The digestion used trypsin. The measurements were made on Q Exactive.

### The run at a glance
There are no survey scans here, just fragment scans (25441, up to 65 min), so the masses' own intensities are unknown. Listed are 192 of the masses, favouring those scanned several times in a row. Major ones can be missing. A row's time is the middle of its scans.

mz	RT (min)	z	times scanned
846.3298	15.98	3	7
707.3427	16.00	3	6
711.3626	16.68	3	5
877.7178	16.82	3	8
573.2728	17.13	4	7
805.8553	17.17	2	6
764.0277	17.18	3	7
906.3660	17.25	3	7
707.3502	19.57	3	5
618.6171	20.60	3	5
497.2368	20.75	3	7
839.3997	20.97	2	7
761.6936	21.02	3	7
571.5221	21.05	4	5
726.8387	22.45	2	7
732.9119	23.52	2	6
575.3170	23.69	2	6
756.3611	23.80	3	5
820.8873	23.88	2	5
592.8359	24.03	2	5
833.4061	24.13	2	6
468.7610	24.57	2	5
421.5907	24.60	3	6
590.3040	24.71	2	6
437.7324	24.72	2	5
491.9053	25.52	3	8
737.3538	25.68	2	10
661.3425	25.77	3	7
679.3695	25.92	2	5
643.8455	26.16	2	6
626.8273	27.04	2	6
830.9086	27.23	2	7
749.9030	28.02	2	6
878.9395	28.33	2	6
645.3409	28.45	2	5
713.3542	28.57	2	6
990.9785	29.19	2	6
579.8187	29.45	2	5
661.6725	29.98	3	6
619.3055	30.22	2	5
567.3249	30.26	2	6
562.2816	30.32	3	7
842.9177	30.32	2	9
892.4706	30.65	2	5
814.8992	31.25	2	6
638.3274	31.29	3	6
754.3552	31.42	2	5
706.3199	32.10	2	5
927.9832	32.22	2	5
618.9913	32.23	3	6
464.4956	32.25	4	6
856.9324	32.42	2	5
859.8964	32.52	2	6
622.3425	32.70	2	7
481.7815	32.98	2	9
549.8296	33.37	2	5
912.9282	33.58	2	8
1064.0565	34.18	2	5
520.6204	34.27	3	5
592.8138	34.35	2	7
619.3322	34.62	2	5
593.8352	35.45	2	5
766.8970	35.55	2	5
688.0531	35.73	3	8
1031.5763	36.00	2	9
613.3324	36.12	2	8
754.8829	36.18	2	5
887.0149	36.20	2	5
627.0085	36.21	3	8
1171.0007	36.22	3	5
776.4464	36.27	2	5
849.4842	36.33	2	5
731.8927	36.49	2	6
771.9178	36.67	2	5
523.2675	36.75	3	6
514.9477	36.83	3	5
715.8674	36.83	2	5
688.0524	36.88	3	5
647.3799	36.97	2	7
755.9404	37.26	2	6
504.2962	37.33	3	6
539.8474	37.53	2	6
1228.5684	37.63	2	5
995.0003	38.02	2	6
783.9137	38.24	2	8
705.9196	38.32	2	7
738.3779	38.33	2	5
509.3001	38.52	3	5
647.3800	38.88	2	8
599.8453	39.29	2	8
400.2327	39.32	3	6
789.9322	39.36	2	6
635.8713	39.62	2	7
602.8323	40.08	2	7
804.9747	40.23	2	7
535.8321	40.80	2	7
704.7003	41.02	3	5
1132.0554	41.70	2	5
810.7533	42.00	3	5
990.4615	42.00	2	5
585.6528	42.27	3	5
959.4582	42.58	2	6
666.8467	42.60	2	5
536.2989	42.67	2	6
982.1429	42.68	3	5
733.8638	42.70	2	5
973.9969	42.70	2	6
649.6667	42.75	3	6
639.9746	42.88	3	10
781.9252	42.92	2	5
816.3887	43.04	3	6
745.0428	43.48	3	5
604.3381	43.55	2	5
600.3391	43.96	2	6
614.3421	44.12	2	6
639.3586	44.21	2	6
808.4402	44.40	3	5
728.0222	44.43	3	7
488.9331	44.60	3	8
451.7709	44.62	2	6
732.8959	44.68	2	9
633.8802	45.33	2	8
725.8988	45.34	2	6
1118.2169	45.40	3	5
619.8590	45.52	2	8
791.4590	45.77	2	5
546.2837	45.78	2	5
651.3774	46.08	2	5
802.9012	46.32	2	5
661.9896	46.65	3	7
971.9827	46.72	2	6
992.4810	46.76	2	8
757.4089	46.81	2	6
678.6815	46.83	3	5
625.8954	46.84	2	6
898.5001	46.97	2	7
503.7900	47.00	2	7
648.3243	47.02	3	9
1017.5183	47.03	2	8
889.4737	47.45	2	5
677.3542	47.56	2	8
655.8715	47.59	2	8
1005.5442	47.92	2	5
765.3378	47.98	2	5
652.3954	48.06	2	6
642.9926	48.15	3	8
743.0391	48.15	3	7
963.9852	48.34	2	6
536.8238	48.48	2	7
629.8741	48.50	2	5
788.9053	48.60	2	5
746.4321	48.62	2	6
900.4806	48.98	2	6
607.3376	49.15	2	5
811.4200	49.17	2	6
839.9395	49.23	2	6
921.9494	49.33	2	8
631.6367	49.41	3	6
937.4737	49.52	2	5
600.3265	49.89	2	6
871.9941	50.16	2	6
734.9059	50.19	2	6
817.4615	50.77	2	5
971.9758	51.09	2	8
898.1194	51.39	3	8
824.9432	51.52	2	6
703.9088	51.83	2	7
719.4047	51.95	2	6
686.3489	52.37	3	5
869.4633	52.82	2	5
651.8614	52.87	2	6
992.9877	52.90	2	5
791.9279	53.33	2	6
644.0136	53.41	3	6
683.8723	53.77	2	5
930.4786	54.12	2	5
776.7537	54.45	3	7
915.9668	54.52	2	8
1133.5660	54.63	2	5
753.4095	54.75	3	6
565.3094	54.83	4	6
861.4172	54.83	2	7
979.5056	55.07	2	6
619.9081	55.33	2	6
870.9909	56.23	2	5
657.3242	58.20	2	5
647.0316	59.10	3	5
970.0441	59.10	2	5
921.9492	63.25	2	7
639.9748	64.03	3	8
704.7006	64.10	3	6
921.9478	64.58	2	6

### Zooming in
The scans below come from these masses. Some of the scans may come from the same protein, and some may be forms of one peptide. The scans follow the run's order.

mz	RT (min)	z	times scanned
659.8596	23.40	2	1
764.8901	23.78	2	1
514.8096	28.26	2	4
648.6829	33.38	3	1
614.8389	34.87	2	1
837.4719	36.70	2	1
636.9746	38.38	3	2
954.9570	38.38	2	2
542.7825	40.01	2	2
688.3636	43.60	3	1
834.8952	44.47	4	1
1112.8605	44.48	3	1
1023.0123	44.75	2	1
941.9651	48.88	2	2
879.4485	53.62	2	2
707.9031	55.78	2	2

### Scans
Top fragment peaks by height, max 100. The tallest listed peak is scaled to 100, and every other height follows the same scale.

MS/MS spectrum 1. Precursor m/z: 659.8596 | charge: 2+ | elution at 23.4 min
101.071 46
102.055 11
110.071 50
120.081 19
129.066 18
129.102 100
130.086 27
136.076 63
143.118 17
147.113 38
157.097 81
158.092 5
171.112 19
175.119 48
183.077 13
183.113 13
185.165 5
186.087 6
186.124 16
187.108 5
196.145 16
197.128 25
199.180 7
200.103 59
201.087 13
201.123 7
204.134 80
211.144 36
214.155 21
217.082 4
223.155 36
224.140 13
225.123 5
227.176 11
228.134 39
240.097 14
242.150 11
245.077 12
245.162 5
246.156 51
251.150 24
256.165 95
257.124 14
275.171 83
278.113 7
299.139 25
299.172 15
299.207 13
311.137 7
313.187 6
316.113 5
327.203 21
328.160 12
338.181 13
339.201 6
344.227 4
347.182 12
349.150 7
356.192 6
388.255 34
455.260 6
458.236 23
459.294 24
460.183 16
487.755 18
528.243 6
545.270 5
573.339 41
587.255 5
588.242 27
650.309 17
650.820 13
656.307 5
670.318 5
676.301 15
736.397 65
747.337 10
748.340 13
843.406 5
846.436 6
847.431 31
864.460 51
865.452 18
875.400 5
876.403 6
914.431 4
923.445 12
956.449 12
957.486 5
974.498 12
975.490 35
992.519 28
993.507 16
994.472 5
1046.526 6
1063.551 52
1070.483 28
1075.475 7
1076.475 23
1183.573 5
Assignment: VGVAQQYNALAGK, high
Ion assignments:
* 147.113 = y1
* 204.134 = y2
* 275.171 = y3
* 388.255 = y4
* 459.294 = y5
* 573.339 = y6
* 736.397 = y7
* 864.460 = y8
* 992.519 = y9
* 1063.551 = y10
* 157.097 = b2
* 256.165 = b3
* 327.203 = b4
* 455.260 = b5
* 130.086 = y1-NH3
* 186.124 = y2-H2O
* 187.108 = y2-NH3
* 847.431 = y8-NH3
* 975.490 = y9-NH3
* 1046.526 = y10-NH3
* 843.406 = b8-NH3
* 914.431 = b9-NH3
* 129.102 = a2
* 299.207 = a4
* 129.066 = internal AG
* 143.118 = internal VA-CO
* 158.092 = internal NA-CO
* 171.112 = internal VA
* 186.087 = internal NA
* 200.103 = internal AQ
* 228.134 = internal GVA
* 242.150 = internal LAG
* 257.124 = internal QQ
* 278.113 = internal YN
* 299.172 = internal VAQ
* 313.187 = internal ALAG
* 328.160 = internal AQQ
* 349.150 = internal YNA
* 356.192 = internal GVAQ
* 101.071 = Q immonium
* 136.076 = Y immonium

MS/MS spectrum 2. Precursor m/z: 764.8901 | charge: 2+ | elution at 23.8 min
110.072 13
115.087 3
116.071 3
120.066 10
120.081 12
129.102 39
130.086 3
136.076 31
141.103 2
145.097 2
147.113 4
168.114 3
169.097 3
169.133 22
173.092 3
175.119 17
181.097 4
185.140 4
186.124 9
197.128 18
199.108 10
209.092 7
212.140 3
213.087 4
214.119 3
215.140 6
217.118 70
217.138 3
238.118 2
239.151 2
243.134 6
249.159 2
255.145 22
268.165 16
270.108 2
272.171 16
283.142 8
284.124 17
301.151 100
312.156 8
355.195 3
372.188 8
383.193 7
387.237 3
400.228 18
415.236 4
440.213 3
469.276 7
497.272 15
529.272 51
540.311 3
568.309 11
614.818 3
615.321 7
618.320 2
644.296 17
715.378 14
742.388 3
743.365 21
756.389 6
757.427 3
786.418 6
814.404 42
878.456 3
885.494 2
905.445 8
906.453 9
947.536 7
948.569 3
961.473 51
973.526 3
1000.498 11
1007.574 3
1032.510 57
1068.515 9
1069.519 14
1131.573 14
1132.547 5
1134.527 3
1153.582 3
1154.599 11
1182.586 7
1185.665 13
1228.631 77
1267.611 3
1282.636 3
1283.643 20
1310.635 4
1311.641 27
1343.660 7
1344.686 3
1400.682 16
Assignment: KGDPVAFAVDEQPR, high
Ion assignments:
* 175.119 = y1
* 272.171 = y2
* 400.228 = y3
* 529.272 = y4
* 644.296 = y5
* 743.365 = y6
* 814.404 = y7
* 961.473 = y8
* 1032.510 = y9
* 1131.573 = y10
* 1228.631 = y11
* 614.818 = y11^2+
* 1343.660 = y12
* 1400.682 = y13
* 186.124 = b2
* 301.151 = b3
* 497.272 = b5
* 568.309 = b6
* 715.378 = b7
* 786.418 = b8
* 255.145 = y2-NH3
* 168.114 = b2-H2O
* 169.097 = b2-NH3
* 283.142 = b3-H2O
* 284.124 = b3-NH3
* 469.276 = a5
* 540.311 = a6
* 169.133 = internal PV-CO
* 197.128 = internal PV
* 213.087 = internal DP
* 268.165 = internal PVA
* 270.108 = internal GDP
* 312.156 = internal DPV
* 383.193 = internal DPVA
* 415.236 = internal PVAF
* 120.081 = F immonium

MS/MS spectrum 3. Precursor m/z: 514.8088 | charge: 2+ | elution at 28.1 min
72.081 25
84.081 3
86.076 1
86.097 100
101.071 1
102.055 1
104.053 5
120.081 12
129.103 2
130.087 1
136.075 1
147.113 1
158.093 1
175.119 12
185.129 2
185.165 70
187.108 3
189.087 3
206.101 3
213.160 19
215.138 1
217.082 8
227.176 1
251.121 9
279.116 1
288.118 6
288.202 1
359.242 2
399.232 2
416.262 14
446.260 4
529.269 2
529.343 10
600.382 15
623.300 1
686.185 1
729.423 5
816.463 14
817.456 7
Assignment: IVSEALGALR, high
Ion assignments:
* 175.119 = y1
* 288.202 = y2
* 359.242 = y3
* 416.262 = y4
* 529.343 = y5
* 600.382 = y6
* 729.423 = y7
* 816.463 = y8
* 213.160 = b2
* 158.093 = y1-NH3
* 399.232 = y4-NH3
* 185.165 = a2
* 185.129 = internal AL
* 187.108 = internal VS
* 189.087 = internal SE-CO
* 217.082 = internal SE
* 288.118 = internal SEA
* 72.081 = V immonium
* 86.097 = L/I immonium
* 102.055 = E immonium

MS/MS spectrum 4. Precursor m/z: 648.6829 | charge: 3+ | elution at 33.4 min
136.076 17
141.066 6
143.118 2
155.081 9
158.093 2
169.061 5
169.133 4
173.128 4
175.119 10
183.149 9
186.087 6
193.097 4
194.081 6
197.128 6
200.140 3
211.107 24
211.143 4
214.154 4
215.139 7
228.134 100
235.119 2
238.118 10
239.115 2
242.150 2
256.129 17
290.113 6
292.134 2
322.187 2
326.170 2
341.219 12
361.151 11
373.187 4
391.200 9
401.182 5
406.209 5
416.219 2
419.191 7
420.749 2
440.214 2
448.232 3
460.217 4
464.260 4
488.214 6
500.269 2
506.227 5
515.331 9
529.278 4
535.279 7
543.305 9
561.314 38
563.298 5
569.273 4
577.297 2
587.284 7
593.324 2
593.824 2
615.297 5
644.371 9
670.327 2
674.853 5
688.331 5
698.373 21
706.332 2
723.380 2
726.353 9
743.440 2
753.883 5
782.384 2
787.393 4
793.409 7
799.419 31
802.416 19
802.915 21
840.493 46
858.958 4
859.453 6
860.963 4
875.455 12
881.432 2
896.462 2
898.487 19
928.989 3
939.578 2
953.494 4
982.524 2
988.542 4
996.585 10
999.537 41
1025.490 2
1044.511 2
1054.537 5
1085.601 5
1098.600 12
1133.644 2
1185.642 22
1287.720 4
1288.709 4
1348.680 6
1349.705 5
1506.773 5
Assignment: VQLPGTYSVTVTHPAAFR, high
Ion assignments:
* 175.119 = y1
* 322.187 = y2
* 464.260 = y4
* 561.314 = y5
* 698.373 = y6
* 799.419 = y7
* 898.487 = y8
* 999.537 = y9
* 500.269 = y9^2+
* 1098.600 = y10
* 1185.642 = y11
* 593.324 = y11^2+
* 674.853 = y12^2+
* 1506.773 = y14
* 753.883 = y14^2+
* 802.416 = y15^2+
* 535.279 = y15^3+
* 858.958 = y16^2+
* 228.134 = b2
* 341.219 = b3
* 158.093 = y1-NH3
* 782.384 = y7-NH3
* 793.409 = y15-H2O^2+
* 211.107 = b2-NH3
* 802.915 = b16-H2O^2+
* 200.140 = a2
* 155.081 = internal PG
* 183.149 = internal LP-CO
* 211.143 = internal LP
* 214.154 = internal QL-CO
* 235.119 = internal HP
* 238.118 = internal PGT-H2O
* 239.115 = internal TH
* 242.150 = internal QL
* 256.129 = internal PGT
* 419.191 = internal PGTY
* 506.227 = internal PGTYS
* 136.076 = Y immonium
* 593.824 = y11^2+ isotope
* 859.453 = y16^2+ isotope
Probable co-eluting peptide: ELTGGIYFGSPR [z=2] - y6 726.353, y8 896.462, b10 1025.490, y10 1054.537

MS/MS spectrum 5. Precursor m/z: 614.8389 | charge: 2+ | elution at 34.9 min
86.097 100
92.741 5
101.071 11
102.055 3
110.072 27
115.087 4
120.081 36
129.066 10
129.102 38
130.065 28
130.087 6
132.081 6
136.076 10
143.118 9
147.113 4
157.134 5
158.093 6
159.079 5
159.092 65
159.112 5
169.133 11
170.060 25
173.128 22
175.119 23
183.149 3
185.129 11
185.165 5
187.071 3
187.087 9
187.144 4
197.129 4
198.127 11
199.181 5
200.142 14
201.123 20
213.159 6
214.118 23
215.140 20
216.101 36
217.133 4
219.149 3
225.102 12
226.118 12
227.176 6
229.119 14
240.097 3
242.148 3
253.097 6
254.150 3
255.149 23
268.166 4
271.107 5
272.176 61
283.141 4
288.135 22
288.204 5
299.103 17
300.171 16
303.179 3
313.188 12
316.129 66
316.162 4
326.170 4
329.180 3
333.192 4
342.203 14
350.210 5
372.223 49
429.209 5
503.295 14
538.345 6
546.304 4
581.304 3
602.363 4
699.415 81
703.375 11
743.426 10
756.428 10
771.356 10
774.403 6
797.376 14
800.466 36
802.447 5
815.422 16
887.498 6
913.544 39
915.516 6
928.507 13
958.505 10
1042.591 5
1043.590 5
Assignment: WEITPVTVAGR, high
Ion assignments:
* 175.119 = y1
* 303.179 = y3
* 503.295 = y5
* 602.363 = y6
* 699.415 = y7
* 350.210 = y7^2+
* 800.466 = y8
* 913.544 = y9
* 1042.591 = y10
* 316.129 = b2
* 429.209 = b3
* 158.093 = y1-NH3
* 288.135 = a2
* 329.180 = internal TVAG
* 86.097 = L/I immonium
* 102.055 = E immonium
* 159.092 = W immonium
* 1043.590 = y10 isotope

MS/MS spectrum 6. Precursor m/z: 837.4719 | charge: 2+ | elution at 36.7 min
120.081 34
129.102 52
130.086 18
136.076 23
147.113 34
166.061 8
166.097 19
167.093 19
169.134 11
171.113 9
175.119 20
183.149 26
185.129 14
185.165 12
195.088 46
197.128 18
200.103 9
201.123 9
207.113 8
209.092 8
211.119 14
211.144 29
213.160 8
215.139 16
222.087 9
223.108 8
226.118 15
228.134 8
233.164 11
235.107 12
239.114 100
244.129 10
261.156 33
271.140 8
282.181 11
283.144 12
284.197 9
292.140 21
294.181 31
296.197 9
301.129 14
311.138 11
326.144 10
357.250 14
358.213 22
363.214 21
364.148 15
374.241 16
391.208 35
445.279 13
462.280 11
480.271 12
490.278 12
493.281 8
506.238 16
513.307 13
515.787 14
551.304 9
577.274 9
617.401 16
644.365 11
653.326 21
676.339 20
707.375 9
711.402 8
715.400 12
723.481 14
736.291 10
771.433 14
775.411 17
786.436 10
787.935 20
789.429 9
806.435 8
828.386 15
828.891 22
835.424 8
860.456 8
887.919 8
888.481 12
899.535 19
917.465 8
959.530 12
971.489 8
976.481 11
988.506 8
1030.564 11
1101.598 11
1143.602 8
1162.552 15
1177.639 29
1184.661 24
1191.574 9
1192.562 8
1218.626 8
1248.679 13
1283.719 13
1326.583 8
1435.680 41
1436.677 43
Assignment: VPGHVDAVLAAAQALNK, high
Ion assignments:
* 147.113 = y1
* 261.156 = y2
* 374.241 = y3
* 445.279 = y4
* 644.365 = y6
* 715.400 = y7
* 786.436 = y8
* 899.535 = y9
* 1184.661 = y12
* 1283.719 = y13
* 787.935 = y16^2+
* 197.128 = b2
* 391.208 = b4
* 490.278 = b5
* 676.339 = b7
* 775.411 = b8
* 888.481 = b9
* 959.530 = b10
* 480.271 = b10^2+
* 1030.564 = b11
* 515.787 = b11^2+
* 1101.598 = b12
* 551.304 = b12^2+
* 129.102 = y1-H2O
* 130.086 = y1-NH3
* 244.129 = y2-NH3
* 169.134 = a2
* 363.214 = a4
* 462.280 = a5
* 271.140 = internal AAQ
* 284.197 = internal AVL
* 292.140 = internal PGH
* 506.238 = internal PGHVD
* 577.274 = internal PGHVDA

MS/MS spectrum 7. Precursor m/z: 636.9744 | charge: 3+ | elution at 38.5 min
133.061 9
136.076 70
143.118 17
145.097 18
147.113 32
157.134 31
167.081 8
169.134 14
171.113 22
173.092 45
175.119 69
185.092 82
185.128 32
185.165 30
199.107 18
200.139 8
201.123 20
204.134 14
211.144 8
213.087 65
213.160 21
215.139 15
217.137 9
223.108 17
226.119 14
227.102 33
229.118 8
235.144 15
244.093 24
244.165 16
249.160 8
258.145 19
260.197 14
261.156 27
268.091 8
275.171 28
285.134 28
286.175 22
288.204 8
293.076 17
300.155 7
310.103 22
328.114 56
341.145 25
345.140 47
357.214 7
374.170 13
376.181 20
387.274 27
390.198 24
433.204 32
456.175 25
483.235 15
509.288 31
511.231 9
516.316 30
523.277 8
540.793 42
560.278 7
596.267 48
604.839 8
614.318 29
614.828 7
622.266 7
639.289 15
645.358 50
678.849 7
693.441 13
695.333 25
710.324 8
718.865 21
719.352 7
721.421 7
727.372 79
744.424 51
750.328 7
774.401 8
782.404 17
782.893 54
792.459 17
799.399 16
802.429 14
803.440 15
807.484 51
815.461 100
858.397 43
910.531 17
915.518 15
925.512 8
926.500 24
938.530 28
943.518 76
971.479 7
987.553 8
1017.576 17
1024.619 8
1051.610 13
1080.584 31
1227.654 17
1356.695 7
Assignment: DPDQPEFHQAVEEVLR, high
Ion assignments:
* 175.119 = y1
* 288.204 = y2
* 387.274 = y3
* 516.316 = y4
* 645.358 = y5
* 744.424 = y6
* 815.461 = y7
* 943.518 = y8
* 1080.584 = y9
* 540.793 = y9^2+
* 1227.654 = y10
* 614.318 = y10^2+
* 1356.695 = y11
* 678.849 = y11^2+
* 727.372 = y12^2+
* 213.087 = b2
* 328.114 = b3
* 456.175 = b4
* 925.512 = y8-H2O
* 926.500 = y8-NH3
* 718.865 = y12-NH3^2+
* 782.404 = y13-H2O^2+
* 782.893 = y13-NH3^2+
* 310.103 = b3-H2O
* 185.092 = a2
* 143.118 = internal AV-CO
* 171.113 = internal AV
* 185.165 = internal VL-CO
* 199.107 = internal PE-CO
* 201.123 = internal VE-CO
* 213.160 = internal VL
* 226.119 = internal QP
* 227.102 = internal PE
* 229.118 = internal VE
* 244.093 = internal DQ
* 285.134 = internal FH
* 300.155 = internal AVE
* 341.145 = internal PDQ
* 374.170 = internal PEF
* 511.231 = internal PEFH
* 639.289 = internal PEFHQ
* 710.324 = internal PEFHQA
Probable co-eluting peptide: SGLPQAALNYIK [z=2] - y1 147.113, b3 258.145, y2 260.197, y6 721.421, y7 792.459, y9 1017.576

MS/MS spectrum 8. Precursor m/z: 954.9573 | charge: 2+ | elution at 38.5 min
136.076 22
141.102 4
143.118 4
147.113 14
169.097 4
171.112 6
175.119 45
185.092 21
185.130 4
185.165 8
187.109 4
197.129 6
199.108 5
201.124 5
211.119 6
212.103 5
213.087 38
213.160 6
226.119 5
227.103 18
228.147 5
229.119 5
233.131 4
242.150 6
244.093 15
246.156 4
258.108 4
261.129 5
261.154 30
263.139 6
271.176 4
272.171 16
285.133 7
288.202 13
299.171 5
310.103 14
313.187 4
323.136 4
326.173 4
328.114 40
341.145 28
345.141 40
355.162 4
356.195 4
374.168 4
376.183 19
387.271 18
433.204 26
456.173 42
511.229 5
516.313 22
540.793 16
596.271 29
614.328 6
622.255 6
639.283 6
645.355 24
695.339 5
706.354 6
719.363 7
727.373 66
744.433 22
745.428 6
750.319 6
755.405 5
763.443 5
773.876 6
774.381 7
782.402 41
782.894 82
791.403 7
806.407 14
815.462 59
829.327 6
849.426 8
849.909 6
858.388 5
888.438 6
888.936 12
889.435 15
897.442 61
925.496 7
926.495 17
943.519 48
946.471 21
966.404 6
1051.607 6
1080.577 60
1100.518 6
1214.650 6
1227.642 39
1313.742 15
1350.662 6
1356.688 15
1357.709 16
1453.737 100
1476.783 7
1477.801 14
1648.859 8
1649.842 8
Same neutral mass as scan 7, in a different charge state and at about the same time. The peaks in common include that scan's y7, y8, y9, y9^2+, y10, y10^2+, y11 and y12^2+.
Assignment: DPDQPEFHQAVEEVLR, high
Ion assignments:
* 175.119 = y1
* 288.202 = y2
* 387.271 = y3
* 516.313 = y4
* 645.355 = y5
* 815.462 = y7
* 943.519 = y8
* 1080.577 = y9
* 540.793 = y9^2+
* 1227.642 = y10
* 614.328 = y10^2+
* 1356.688 = y11
* 1453.737 = y12
* 727.373 = y12^2+
* 791.403 = y13^2+
* 897.442 = y15^2+
* 213.087 = b2
* 328.114 = b3
* 456.173 = b4
* 271.176 = y2-NH3
* 926.495 = y8-NH3
* 782.402 = y13-H2O^2+
* 782.894 = y13-NH3^2+
* 888.438 = y15-H2O^2+
* 888.936 = y15-NH3^2+
* 310.103 = b3-H2O
* 185.092 = a2
* 143.118 = internal AV-CO
* 171.112 = internal AV
* 185.165 = internal VL-CO
* 199.108 = internal PE-CO
* 201.124 = internal VE-CO
* 213.160 = internal VL
* 226.119 = internal QP
* 227.103 = internal PE
* 229.119 = internal VE
* 244.093 = internal DQ
* 285.133 = internal FH
* 299.171 = internal QAV
* 341.145 = internal PDQ
* 355.162 = internal QPE
* 374.168 = internal PEF
* 511.229 = internal PEFH
* 639.283 = internal PEFHQ
* 889.435 = y15-NH3^2+ isotope

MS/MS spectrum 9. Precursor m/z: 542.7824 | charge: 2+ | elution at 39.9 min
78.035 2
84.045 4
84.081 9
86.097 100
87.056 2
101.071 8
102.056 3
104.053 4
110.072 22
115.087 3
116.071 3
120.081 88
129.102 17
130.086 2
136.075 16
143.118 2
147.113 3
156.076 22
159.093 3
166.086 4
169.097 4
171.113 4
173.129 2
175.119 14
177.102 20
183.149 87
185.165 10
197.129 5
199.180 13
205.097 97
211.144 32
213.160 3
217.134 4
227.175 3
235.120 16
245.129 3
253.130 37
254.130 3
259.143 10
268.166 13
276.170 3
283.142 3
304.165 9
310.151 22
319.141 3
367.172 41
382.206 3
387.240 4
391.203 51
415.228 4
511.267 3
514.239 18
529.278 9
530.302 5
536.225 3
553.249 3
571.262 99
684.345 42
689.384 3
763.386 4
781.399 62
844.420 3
Assignment: FGVPLGFGGPH, high
Ion assignments:
* 156.076 = y1
* 253.130 = y2
* 310.151 = y3
* 367.172 = y4
* 514.239 = y5
* 571.262 = y6
* 684.345 = y7
* 781.399 = y8
* 391.203 = y8^2+
* 205.097 = b2
* 304.165 = b3
* 235.120 = y2-H2O
* 177.102 = a2
* 276.170 = a3
* 143.118 = internal LG-CO
* 171.113 = internal LG
* 183.149 = internal PL-CO
* 197.129 = internal VP
* 211.144 = internal PL
* 268.166 = internal PLG
* 319.141 = internal GFGG
* 529.278 = internal PLGFGG
* 86.097 = L/I immonium
* 110.072 = H immonium
* 120.081 = F immonium

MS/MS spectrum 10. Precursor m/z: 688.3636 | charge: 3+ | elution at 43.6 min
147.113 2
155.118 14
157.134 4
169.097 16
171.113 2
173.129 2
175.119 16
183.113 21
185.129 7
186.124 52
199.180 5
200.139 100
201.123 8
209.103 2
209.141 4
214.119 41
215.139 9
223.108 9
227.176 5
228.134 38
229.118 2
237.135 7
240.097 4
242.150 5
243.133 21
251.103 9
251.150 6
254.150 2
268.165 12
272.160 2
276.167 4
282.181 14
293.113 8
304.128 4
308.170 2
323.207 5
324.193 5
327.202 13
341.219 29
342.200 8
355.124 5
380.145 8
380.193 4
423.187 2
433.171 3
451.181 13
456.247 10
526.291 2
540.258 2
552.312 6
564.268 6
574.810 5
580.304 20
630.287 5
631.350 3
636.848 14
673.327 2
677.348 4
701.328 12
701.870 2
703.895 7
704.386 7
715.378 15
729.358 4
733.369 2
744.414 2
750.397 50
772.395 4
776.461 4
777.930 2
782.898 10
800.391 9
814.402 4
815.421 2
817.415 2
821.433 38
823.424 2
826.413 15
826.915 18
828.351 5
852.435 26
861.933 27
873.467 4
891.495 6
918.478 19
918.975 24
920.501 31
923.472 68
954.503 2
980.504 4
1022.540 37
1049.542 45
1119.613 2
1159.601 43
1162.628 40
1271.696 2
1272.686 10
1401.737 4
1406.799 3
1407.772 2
Assignment: NLLASYEIHVAHYYLTR, high
Ion assignments:
* 175.119 = y1
* 276.167 = y2
* 552.312 = y4
* 715.378 = y5
* 852.435 = y6
* 923.472 = y7
* 1022.540 = y8
* 1159.601 = y9
* 580.304 = y9^2+
* 1272.686 = y10
* 636.848 = y10^2+
* 1401.737 = y11
* 782.898 = y12^2+
* 826.413 = y13^2+
* 861.933 = y14^2+
* 918.478 = y15^2+
* 228.134 = b2
* 341.219 = b3
* 186.124 = y3-H2O^2+
* 817.415 = y13-H2O^2+
* 323.207 = b3-H2O
* 324.193 = b3-NH3
* 200.139 = a2
* 157.134 = internal LA-CO
* 171.113 = internal VA
* 185.129 = internal LA
* 199.180 = internal LL-CO
* 209.103 = internal AH
* 209.141 = internal HV-CO
* 215.139 = internal LT
* 223.108 = internal SY-CO
* 227.176 = internal LL
* 237.135 = internal HV
* 243.133 = internal EI
* 251.103 = internal SY
* 251.150 = internal IH
* 254.150 = internal LAS-H2O
* 272.160 = internal LAS
* 293.113 = internal YE
* 308.170 = internal HVA
* 380.145 = internal SYE
* 380.193 = internal EIH
* 451.181 = internal ASYE
* 826.915 = y13^2+ isotope
* 918.975 = y15^2+ isotope

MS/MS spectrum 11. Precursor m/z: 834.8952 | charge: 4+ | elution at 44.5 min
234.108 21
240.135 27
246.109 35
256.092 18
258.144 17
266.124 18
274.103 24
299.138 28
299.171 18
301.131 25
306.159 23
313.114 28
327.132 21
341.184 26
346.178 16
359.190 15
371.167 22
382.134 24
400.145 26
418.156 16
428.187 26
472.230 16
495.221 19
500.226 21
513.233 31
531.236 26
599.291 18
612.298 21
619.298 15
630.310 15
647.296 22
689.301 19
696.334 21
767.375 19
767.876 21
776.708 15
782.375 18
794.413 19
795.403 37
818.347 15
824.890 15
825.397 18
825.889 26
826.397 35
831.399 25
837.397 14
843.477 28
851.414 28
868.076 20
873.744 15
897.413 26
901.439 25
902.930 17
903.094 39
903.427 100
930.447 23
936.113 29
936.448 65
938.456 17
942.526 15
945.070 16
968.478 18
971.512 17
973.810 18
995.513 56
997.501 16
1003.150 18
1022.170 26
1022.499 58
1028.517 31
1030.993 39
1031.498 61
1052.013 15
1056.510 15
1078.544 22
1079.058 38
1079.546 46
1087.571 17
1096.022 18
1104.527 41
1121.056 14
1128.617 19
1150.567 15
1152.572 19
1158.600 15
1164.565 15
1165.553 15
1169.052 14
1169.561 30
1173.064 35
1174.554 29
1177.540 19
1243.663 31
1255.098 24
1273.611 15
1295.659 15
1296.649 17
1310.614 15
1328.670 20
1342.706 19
Assignment: GDTGSLVAQYHFGQAGVDSLRPYVEGGFGHQS, high
Ion assignments:
* 234.108 = y2
* 371.167 = y3
* 428.187 = y4
* 689.301 = y7
* 818.347 = y8
* 767.375 = y14^2+
* 824.890 = y15^2+
* 902.930 = y17^2+
* 938.456 = y18^2+
* 1030.993 = y20^2+
* 1104.527 = y21^2+
* 1173.064 = y22^2+
* 782.375 = y22^3+
* 903.094 = y25^3+
* 936.113 = y26^3+
* 973.810 = y27^3+
* 274.103 = b3
* 418.156 = b5
* 531.236 = b6
* 630.310 = b7
* 1096.022 = y21-NH3^2+
* 256.092 = b3-H2O
* 313.114 = b4-H2O
* 400.145 = b5-H2O
* 513.233 = b6-H2O
* 612.298 = b7-H2O
* 246.109 = a3
* 240.135 = internal GSL-H2O
* 258.144 = internal GSL
* 299.171 = internal VAQ
* 359.190 = internal TGSL
* 500.226 = internal AQYH
* 767.876 = y14^2+ isotope
* 825.397 = y15^2+ isotope
* 903.427 = y25^3+ isotope
* 936.448 = y26^3+ isotope
* 1031.498 = y20^2+ isotope

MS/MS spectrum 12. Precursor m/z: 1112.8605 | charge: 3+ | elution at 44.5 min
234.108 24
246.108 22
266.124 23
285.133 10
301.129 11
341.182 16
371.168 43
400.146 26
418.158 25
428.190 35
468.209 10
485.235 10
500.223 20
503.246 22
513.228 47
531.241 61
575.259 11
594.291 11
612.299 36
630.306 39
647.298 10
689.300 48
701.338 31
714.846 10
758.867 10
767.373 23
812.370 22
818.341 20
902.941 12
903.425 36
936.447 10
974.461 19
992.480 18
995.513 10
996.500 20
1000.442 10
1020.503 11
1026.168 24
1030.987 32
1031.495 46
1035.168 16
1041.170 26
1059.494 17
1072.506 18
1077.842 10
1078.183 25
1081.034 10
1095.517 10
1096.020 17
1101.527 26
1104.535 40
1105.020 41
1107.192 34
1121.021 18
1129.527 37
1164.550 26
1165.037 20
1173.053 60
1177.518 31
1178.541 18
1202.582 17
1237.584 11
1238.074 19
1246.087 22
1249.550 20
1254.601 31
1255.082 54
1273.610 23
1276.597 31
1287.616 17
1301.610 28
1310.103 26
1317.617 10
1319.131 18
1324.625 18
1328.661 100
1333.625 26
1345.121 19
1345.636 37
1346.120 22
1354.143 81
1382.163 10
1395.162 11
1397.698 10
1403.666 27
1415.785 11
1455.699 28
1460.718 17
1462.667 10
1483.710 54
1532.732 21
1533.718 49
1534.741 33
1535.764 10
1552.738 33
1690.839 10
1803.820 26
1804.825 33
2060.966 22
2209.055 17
The same neutral mass as scan 11, at another charge and at about the same time. Recurring here: that scan's y4, y7, y8, y14^2+, y17^2+, y20^2+, y21^2+ and y22^2+.
Assignment: GDTGSLVAQYHFGQAGVDSLRPYVEGGFGHQS, high
Ion assignments:
* 234.108 = y2
* 371.168 = y3
* 428.190 = y4
* 575.259 = y5
* 689.300 = y7
* 818.341 = y8
* 1177.518 = y11
* 1533.718 = y14
* 767.373 = y14^2+
* 902.941 = y17^2+
* 2060.966 = y20
* 1030.987 = y20^2+
* 1104.535 = y21^2+
* 1173.053 = y22^2+
* 1254.601 = y23^2+
* 1354.143 = y25^2+
* 1403.666 = y26^2+
* 418.158 = b5
* 531.241 = b6
* 630.306 = b7
* 701.338 = b8
* 992.480 = b10
* 1129.527 = b11
* 1276.597 = b12
* 1333.625 = b13
* 1532.732 = b15
* 1803.820 = b18
* 1324.625 = b25^2+
* 1483.710 = b29^2+
* 714.846 = y13-H2O^2+
* 758.867 = y14-NH3^2+
* 1095.517 = y21-H2O^2+
* 1096.020 = y21-NH3^2+
* 1164.550 = y22-NH3^2+
* 1246.087 = y23-NH3^2+
* 1310.103 = y24-NH3^2+
* 1345.121 = y25-H2O^2+
* 1345.636 = y25-NH3^2+
* 1395.162 = y26-NH3^2+
* 400.146 = b5-H2O
* 513.228 = b6-H2O
* 612.299 = b7-H2O
* 812.370 = b9-NH3
* 974.461 = b10-H2O
* 246.108 = a3
* 503.246 = a6
* 1101.527 = a11
* 1107.192 = precursor-NH3^3+
* 266.124 = internal HQ
* 285.133 = internal HF
* 301.129 = internal YH
* 500.223 = internal AQYH
* 1031.495 = y20^2+ isotope
* 1804.825 = b18 isotope

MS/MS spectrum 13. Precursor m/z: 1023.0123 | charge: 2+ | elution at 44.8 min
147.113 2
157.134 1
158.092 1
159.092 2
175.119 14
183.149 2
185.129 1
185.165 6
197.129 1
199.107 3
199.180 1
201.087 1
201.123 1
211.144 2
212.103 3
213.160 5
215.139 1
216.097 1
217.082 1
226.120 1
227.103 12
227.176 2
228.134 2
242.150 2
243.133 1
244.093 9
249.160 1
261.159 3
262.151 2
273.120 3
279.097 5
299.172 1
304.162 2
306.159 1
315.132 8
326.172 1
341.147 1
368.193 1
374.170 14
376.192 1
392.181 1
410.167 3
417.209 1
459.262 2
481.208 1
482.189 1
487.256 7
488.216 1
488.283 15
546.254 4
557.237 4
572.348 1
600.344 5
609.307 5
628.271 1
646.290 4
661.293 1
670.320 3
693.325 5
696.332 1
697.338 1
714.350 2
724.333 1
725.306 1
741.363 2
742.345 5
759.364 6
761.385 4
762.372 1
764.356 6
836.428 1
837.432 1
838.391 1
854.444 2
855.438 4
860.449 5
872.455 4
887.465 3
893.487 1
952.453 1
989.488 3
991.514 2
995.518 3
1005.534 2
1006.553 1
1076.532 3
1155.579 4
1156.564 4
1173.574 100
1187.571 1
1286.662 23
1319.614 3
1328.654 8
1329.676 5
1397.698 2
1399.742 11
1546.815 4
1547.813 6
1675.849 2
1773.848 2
Assignment: ASNPEFLLPSEVSADAIER, high
Ion assignments:
* 175.119 = y1
* 304.162 = y2
* 488.283 = y4
* 761.385 = y7
* 860.449 = y8
* 989.488 = y9
* 1076.532 = y10
* 1173.574 = y11
* 1286.662 = y12
* 1399.742 = y13
* 1546.815 = y14
* 1675.849 = y15
* 273.120 = b3
* 646.290 = b6
* 759.364 = b7
* 872.455 = b8
* 158.092 = y1-NH3
* 1155.579 = y11-H2O
* 481.208 = b5-H2O
* 482.189 = b5-NH3
* 628.271 = b6-H2O
* 741.363 = b7-H2O
* 742.345 = b7-NH3
* 854.444 = b8-H2O
* 157.134 = internal AI-CO
* 183.149 = internal LP-CO
* 185.129 = internal AI
* 199.107 = internal PE-CO
* 199.180 = internal LL-CO
* 211.144 = internal LP
* 212.103 = internal NP
* 215.139 = internal IE-CO
* 217.082 = internal SE
* 227.103 = internal PE
* 227.176 = internal LL
* 243.133 = internal IE
* 261.159 = internal FL
* 341.147 = internal NPE
* 374.170 = internal PEF
* 487.256 = internal PEFL
* 488.216 = internal NPEF
* 600.344 = internal PEFLL
* 1547.813 = y14 isotope

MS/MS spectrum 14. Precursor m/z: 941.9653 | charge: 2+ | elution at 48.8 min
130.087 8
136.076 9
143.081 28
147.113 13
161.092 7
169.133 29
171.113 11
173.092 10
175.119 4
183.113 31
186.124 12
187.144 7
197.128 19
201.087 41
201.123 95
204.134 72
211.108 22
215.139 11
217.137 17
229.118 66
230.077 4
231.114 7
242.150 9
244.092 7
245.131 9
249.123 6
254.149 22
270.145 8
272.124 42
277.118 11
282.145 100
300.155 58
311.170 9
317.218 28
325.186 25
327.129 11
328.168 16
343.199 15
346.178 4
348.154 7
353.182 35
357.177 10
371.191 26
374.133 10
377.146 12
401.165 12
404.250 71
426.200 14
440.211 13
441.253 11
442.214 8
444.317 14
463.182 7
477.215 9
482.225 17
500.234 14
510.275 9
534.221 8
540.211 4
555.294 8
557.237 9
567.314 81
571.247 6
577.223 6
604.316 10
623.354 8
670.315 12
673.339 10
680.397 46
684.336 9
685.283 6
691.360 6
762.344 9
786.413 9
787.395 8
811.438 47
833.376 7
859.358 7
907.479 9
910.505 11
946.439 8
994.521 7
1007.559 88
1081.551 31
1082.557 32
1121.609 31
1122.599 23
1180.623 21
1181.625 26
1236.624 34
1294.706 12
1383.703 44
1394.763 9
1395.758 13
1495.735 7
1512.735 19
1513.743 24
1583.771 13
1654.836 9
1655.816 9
Assignment: EVAAEFDNPVMLYSIGK, high
Ion assignments:
* 147.113 = y1
* 204.134 = y2
* 317.218 = y3
* 404.250 = y4
* 567.314 = y5
* 680.397 = y6
* 811.438 = y7
* 910.505 = y8
* 1007.559 = y9
* 1121.609 = y10
* 1236.624 = y11
* 1383.703 = y12
* 1512.735 = y13
* 1583.771 = y14
* 229.118 = b2
* 300.155 = b3
* 371.191 = b4
* 500.234 = b5
* 130.087 = y1-NH3
* 186.124 = y2-H2O
* 211.108 = b2-H2O
* 282.145 = b3-H2O
* 353.182 = b4-H2O
* 482.225 = b5-H2O
* 201.123 = a2
* 343.199 = a4
* 143.081 = internal AA
* 169.133 = internal PV-CO
* 171.113 = internal VA
* 173.092 = internal AE-CO
* 197.128 = internal PV
* 201.087 = internal AE
* 217.137 = internal ML-CO
* 230.077 = internal DN
* 231.114 = internal VM
* 242.150 = internal VAA
* 245.131 = internal ML
* 249.123 = internal EF-CO
* 272.124 = internal AAE
* 277.118 = internal EF
* 311.170 = internal NPV
* 327.129 = internal DNP
* 328.168 = internal PVM
* 348.154 = internal AEF
* 377.146 = internal FDN
* 426.200 = internal DNPV
* 441.253 = internal PVML
* 442.214 = internal NPVM
* 463.182 = internal AEFD
* 604.316 = internal PVMLY
* 136.076 = Y immonium
* 1513.743 = y13 isotope

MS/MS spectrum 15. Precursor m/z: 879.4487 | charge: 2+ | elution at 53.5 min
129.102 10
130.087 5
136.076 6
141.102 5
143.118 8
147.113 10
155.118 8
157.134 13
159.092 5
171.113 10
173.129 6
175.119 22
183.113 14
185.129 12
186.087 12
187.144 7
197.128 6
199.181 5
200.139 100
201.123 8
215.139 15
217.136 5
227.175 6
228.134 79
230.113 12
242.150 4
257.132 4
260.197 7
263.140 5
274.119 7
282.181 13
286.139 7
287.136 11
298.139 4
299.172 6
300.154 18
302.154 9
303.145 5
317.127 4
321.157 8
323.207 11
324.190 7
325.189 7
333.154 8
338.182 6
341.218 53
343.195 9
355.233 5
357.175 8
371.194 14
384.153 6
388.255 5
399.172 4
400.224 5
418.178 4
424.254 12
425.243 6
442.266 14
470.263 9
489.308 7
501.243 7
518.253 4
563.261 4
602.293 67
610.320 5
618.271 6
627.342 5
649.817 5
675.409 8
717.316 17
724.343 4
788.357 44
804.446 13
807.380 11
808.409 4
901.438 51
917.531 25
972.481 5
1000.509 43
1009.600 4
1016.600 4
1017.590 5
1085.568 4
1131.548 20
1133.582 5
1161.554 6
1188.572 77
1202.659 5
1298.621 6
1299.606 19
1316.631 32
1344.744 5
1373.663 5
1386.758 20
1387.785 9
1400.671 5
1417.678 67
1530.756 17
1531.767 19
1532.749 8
Assignment: NLLTQGMVVAETYYR, high
Ion assignments:
* 175.119 = y1
* 338.182 = y2
* 501.243 = y3
* 602.293 = y4
* 901.438 = y7
* 1000.509 = y8
* 1131.548 = y9
* 1188.572 = y10
* 1316.631 = y11
* 1417.678 = y12
* 1530.756 = y13
* 228.134 = b2
* 341.218 = b3
* 442.266 = b4
* 627.342 = b6
* 321.157 = y2-NH3
* 1298.621 = y11-H2O
* 1299.606 = y11-NH3
* 649.817 = y11-H2O^2+
* 323.207 = b3-H2O
* 324.190 = b3-NH3
* 424.254 = b4-H2O
* 425.243 = b4-NH3
* 610.320 = b6-NH3
* 200.139 = a2
* 143.118 = internal VA-CO
* 171.113 = internal VA
* 186.087 = internal QG
* 187.144 = internal LT-CO
* 197.128 = internal LT-H2O
* 199.181 = internal LL-CO
* 215.139 = internal LT
* 227.175 = internal LL
* 230.113 = internal TQ
* 287.136 = internal TQG
* 300.154 = internal VAE
* 317.127 = internal QGM
* 325.189 = internal LTQ-H2O
* 343.195 = internal LTQ
* 418.178 = internal TQGM
* 136.076 = Y immonium
* 1531.767 = y13 isotope

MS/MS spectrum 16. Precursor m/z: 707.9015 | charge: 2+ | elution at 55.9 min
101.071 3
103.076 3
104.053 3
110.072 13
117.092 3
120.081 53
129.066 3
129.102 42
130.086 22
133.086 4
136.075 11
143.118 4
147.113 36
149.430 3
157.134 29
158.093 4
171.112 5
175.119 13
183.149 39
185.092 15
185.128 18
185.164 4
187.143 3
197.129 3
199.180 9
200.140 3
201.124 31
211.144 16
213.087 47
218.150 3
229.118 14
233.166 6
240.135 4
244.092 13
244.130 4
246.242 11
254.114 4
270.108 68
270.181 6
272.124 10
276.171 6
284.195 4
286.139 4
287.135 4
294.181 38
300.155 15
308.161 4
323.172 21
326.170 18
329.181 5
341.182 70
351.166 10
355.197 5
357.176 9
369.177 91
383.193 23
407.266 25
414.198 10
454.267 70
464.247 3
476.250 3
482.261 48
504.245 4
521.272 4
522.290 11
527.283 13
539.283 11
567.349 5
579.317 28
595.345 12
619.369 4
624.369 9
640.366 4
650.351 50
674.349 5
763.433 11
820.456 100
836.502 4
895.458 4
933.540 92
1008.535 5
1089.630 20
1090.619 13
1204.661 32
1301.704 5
Assignment: LPDGVIGIAGDLFK, high
Ion assignments:
* 147.113 = y1
* 294.181 = y2
* 407.266 = y3
* 522.290 = y4
* 579.317 = y5
* 650.351 = y6
* 763.433 = y7
* 820.456 = y8
* 933.540 = y9
* 1089.630 = y11
* 1204.661 = y12
* 1301.704 = y13
* 211.144 = b2
* 326.170 = b3
* 383.193 = b4
* 482.261 = b5
* 595.345 = b6
* 1008.535 = b11
* 129.102 = y1-H2O
* 130.086 = y1-NH3
* 276.171 = y2-H2O
* 308.161 = b3-H2O
* 464.247 = b5-H2O
* 183.149 = a2
* 355.197 = a4
* 454.267 = a5
* 567.349 = a6
* 101.071 = internal AG-CO
* 129.066 = internal AG
* 143.118 = internal IG-CO
* 157.134 = internal IA-CO
* 171.112 = internal IG
* 185.092 = internal PD-CO
* 185.128 = internal IA
* 201.124 = internal DL-CO
* 213.087 = internal PD
* 229.118 = internal DL
* 244.092 = internal AGD
* 270.108 = internal PDG
* 270.181 = internal GVI
* 272.124 = internal DGV
* 284.195 = internal IGI
* 286.139 = internal GDL
* 357.176 = internal IAGD
* 369.177 = internal PDGV
* 539.283 = internal PDGVIG
* 120.081 = F immonium

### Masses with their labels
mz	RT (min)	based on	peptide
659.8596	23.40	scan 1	VGVAQQYNALAGK
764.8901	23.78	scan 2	KGDPVAFAVDEQPR
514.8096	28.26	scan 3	IVSEALGALR
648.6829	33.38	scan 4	VQLPGTYSVTVTHPAAFR
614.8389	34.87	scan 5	WEITPVTVAGR
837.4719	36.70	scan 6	VPGHVDAVLAAAQALNK
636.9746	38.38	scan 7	DPDQPEFHQAVEEVLR
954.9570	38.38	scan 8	DPDQPEFHQAVEEVLR
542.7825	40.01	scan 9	FGVPLGFGGPH
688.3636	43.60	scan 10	NLLASYEIHVAHYYLTR
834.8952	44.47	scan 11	GDTGSLVAQYHFGQAGVDSLRPYVEGGFGHQS
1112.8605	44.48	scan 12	GDTGSLVAQYHFGQAGVDSLRPYVEGGFGHQS
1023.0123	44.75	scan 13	ASNPEFLLPSEVSADAIER
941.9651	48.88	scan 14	EVAAEFDNPVMLYSIGK
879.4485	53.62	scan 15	NLLTQGMVVAETYYR
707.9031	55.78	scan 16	LPDGVIGIAGDLFK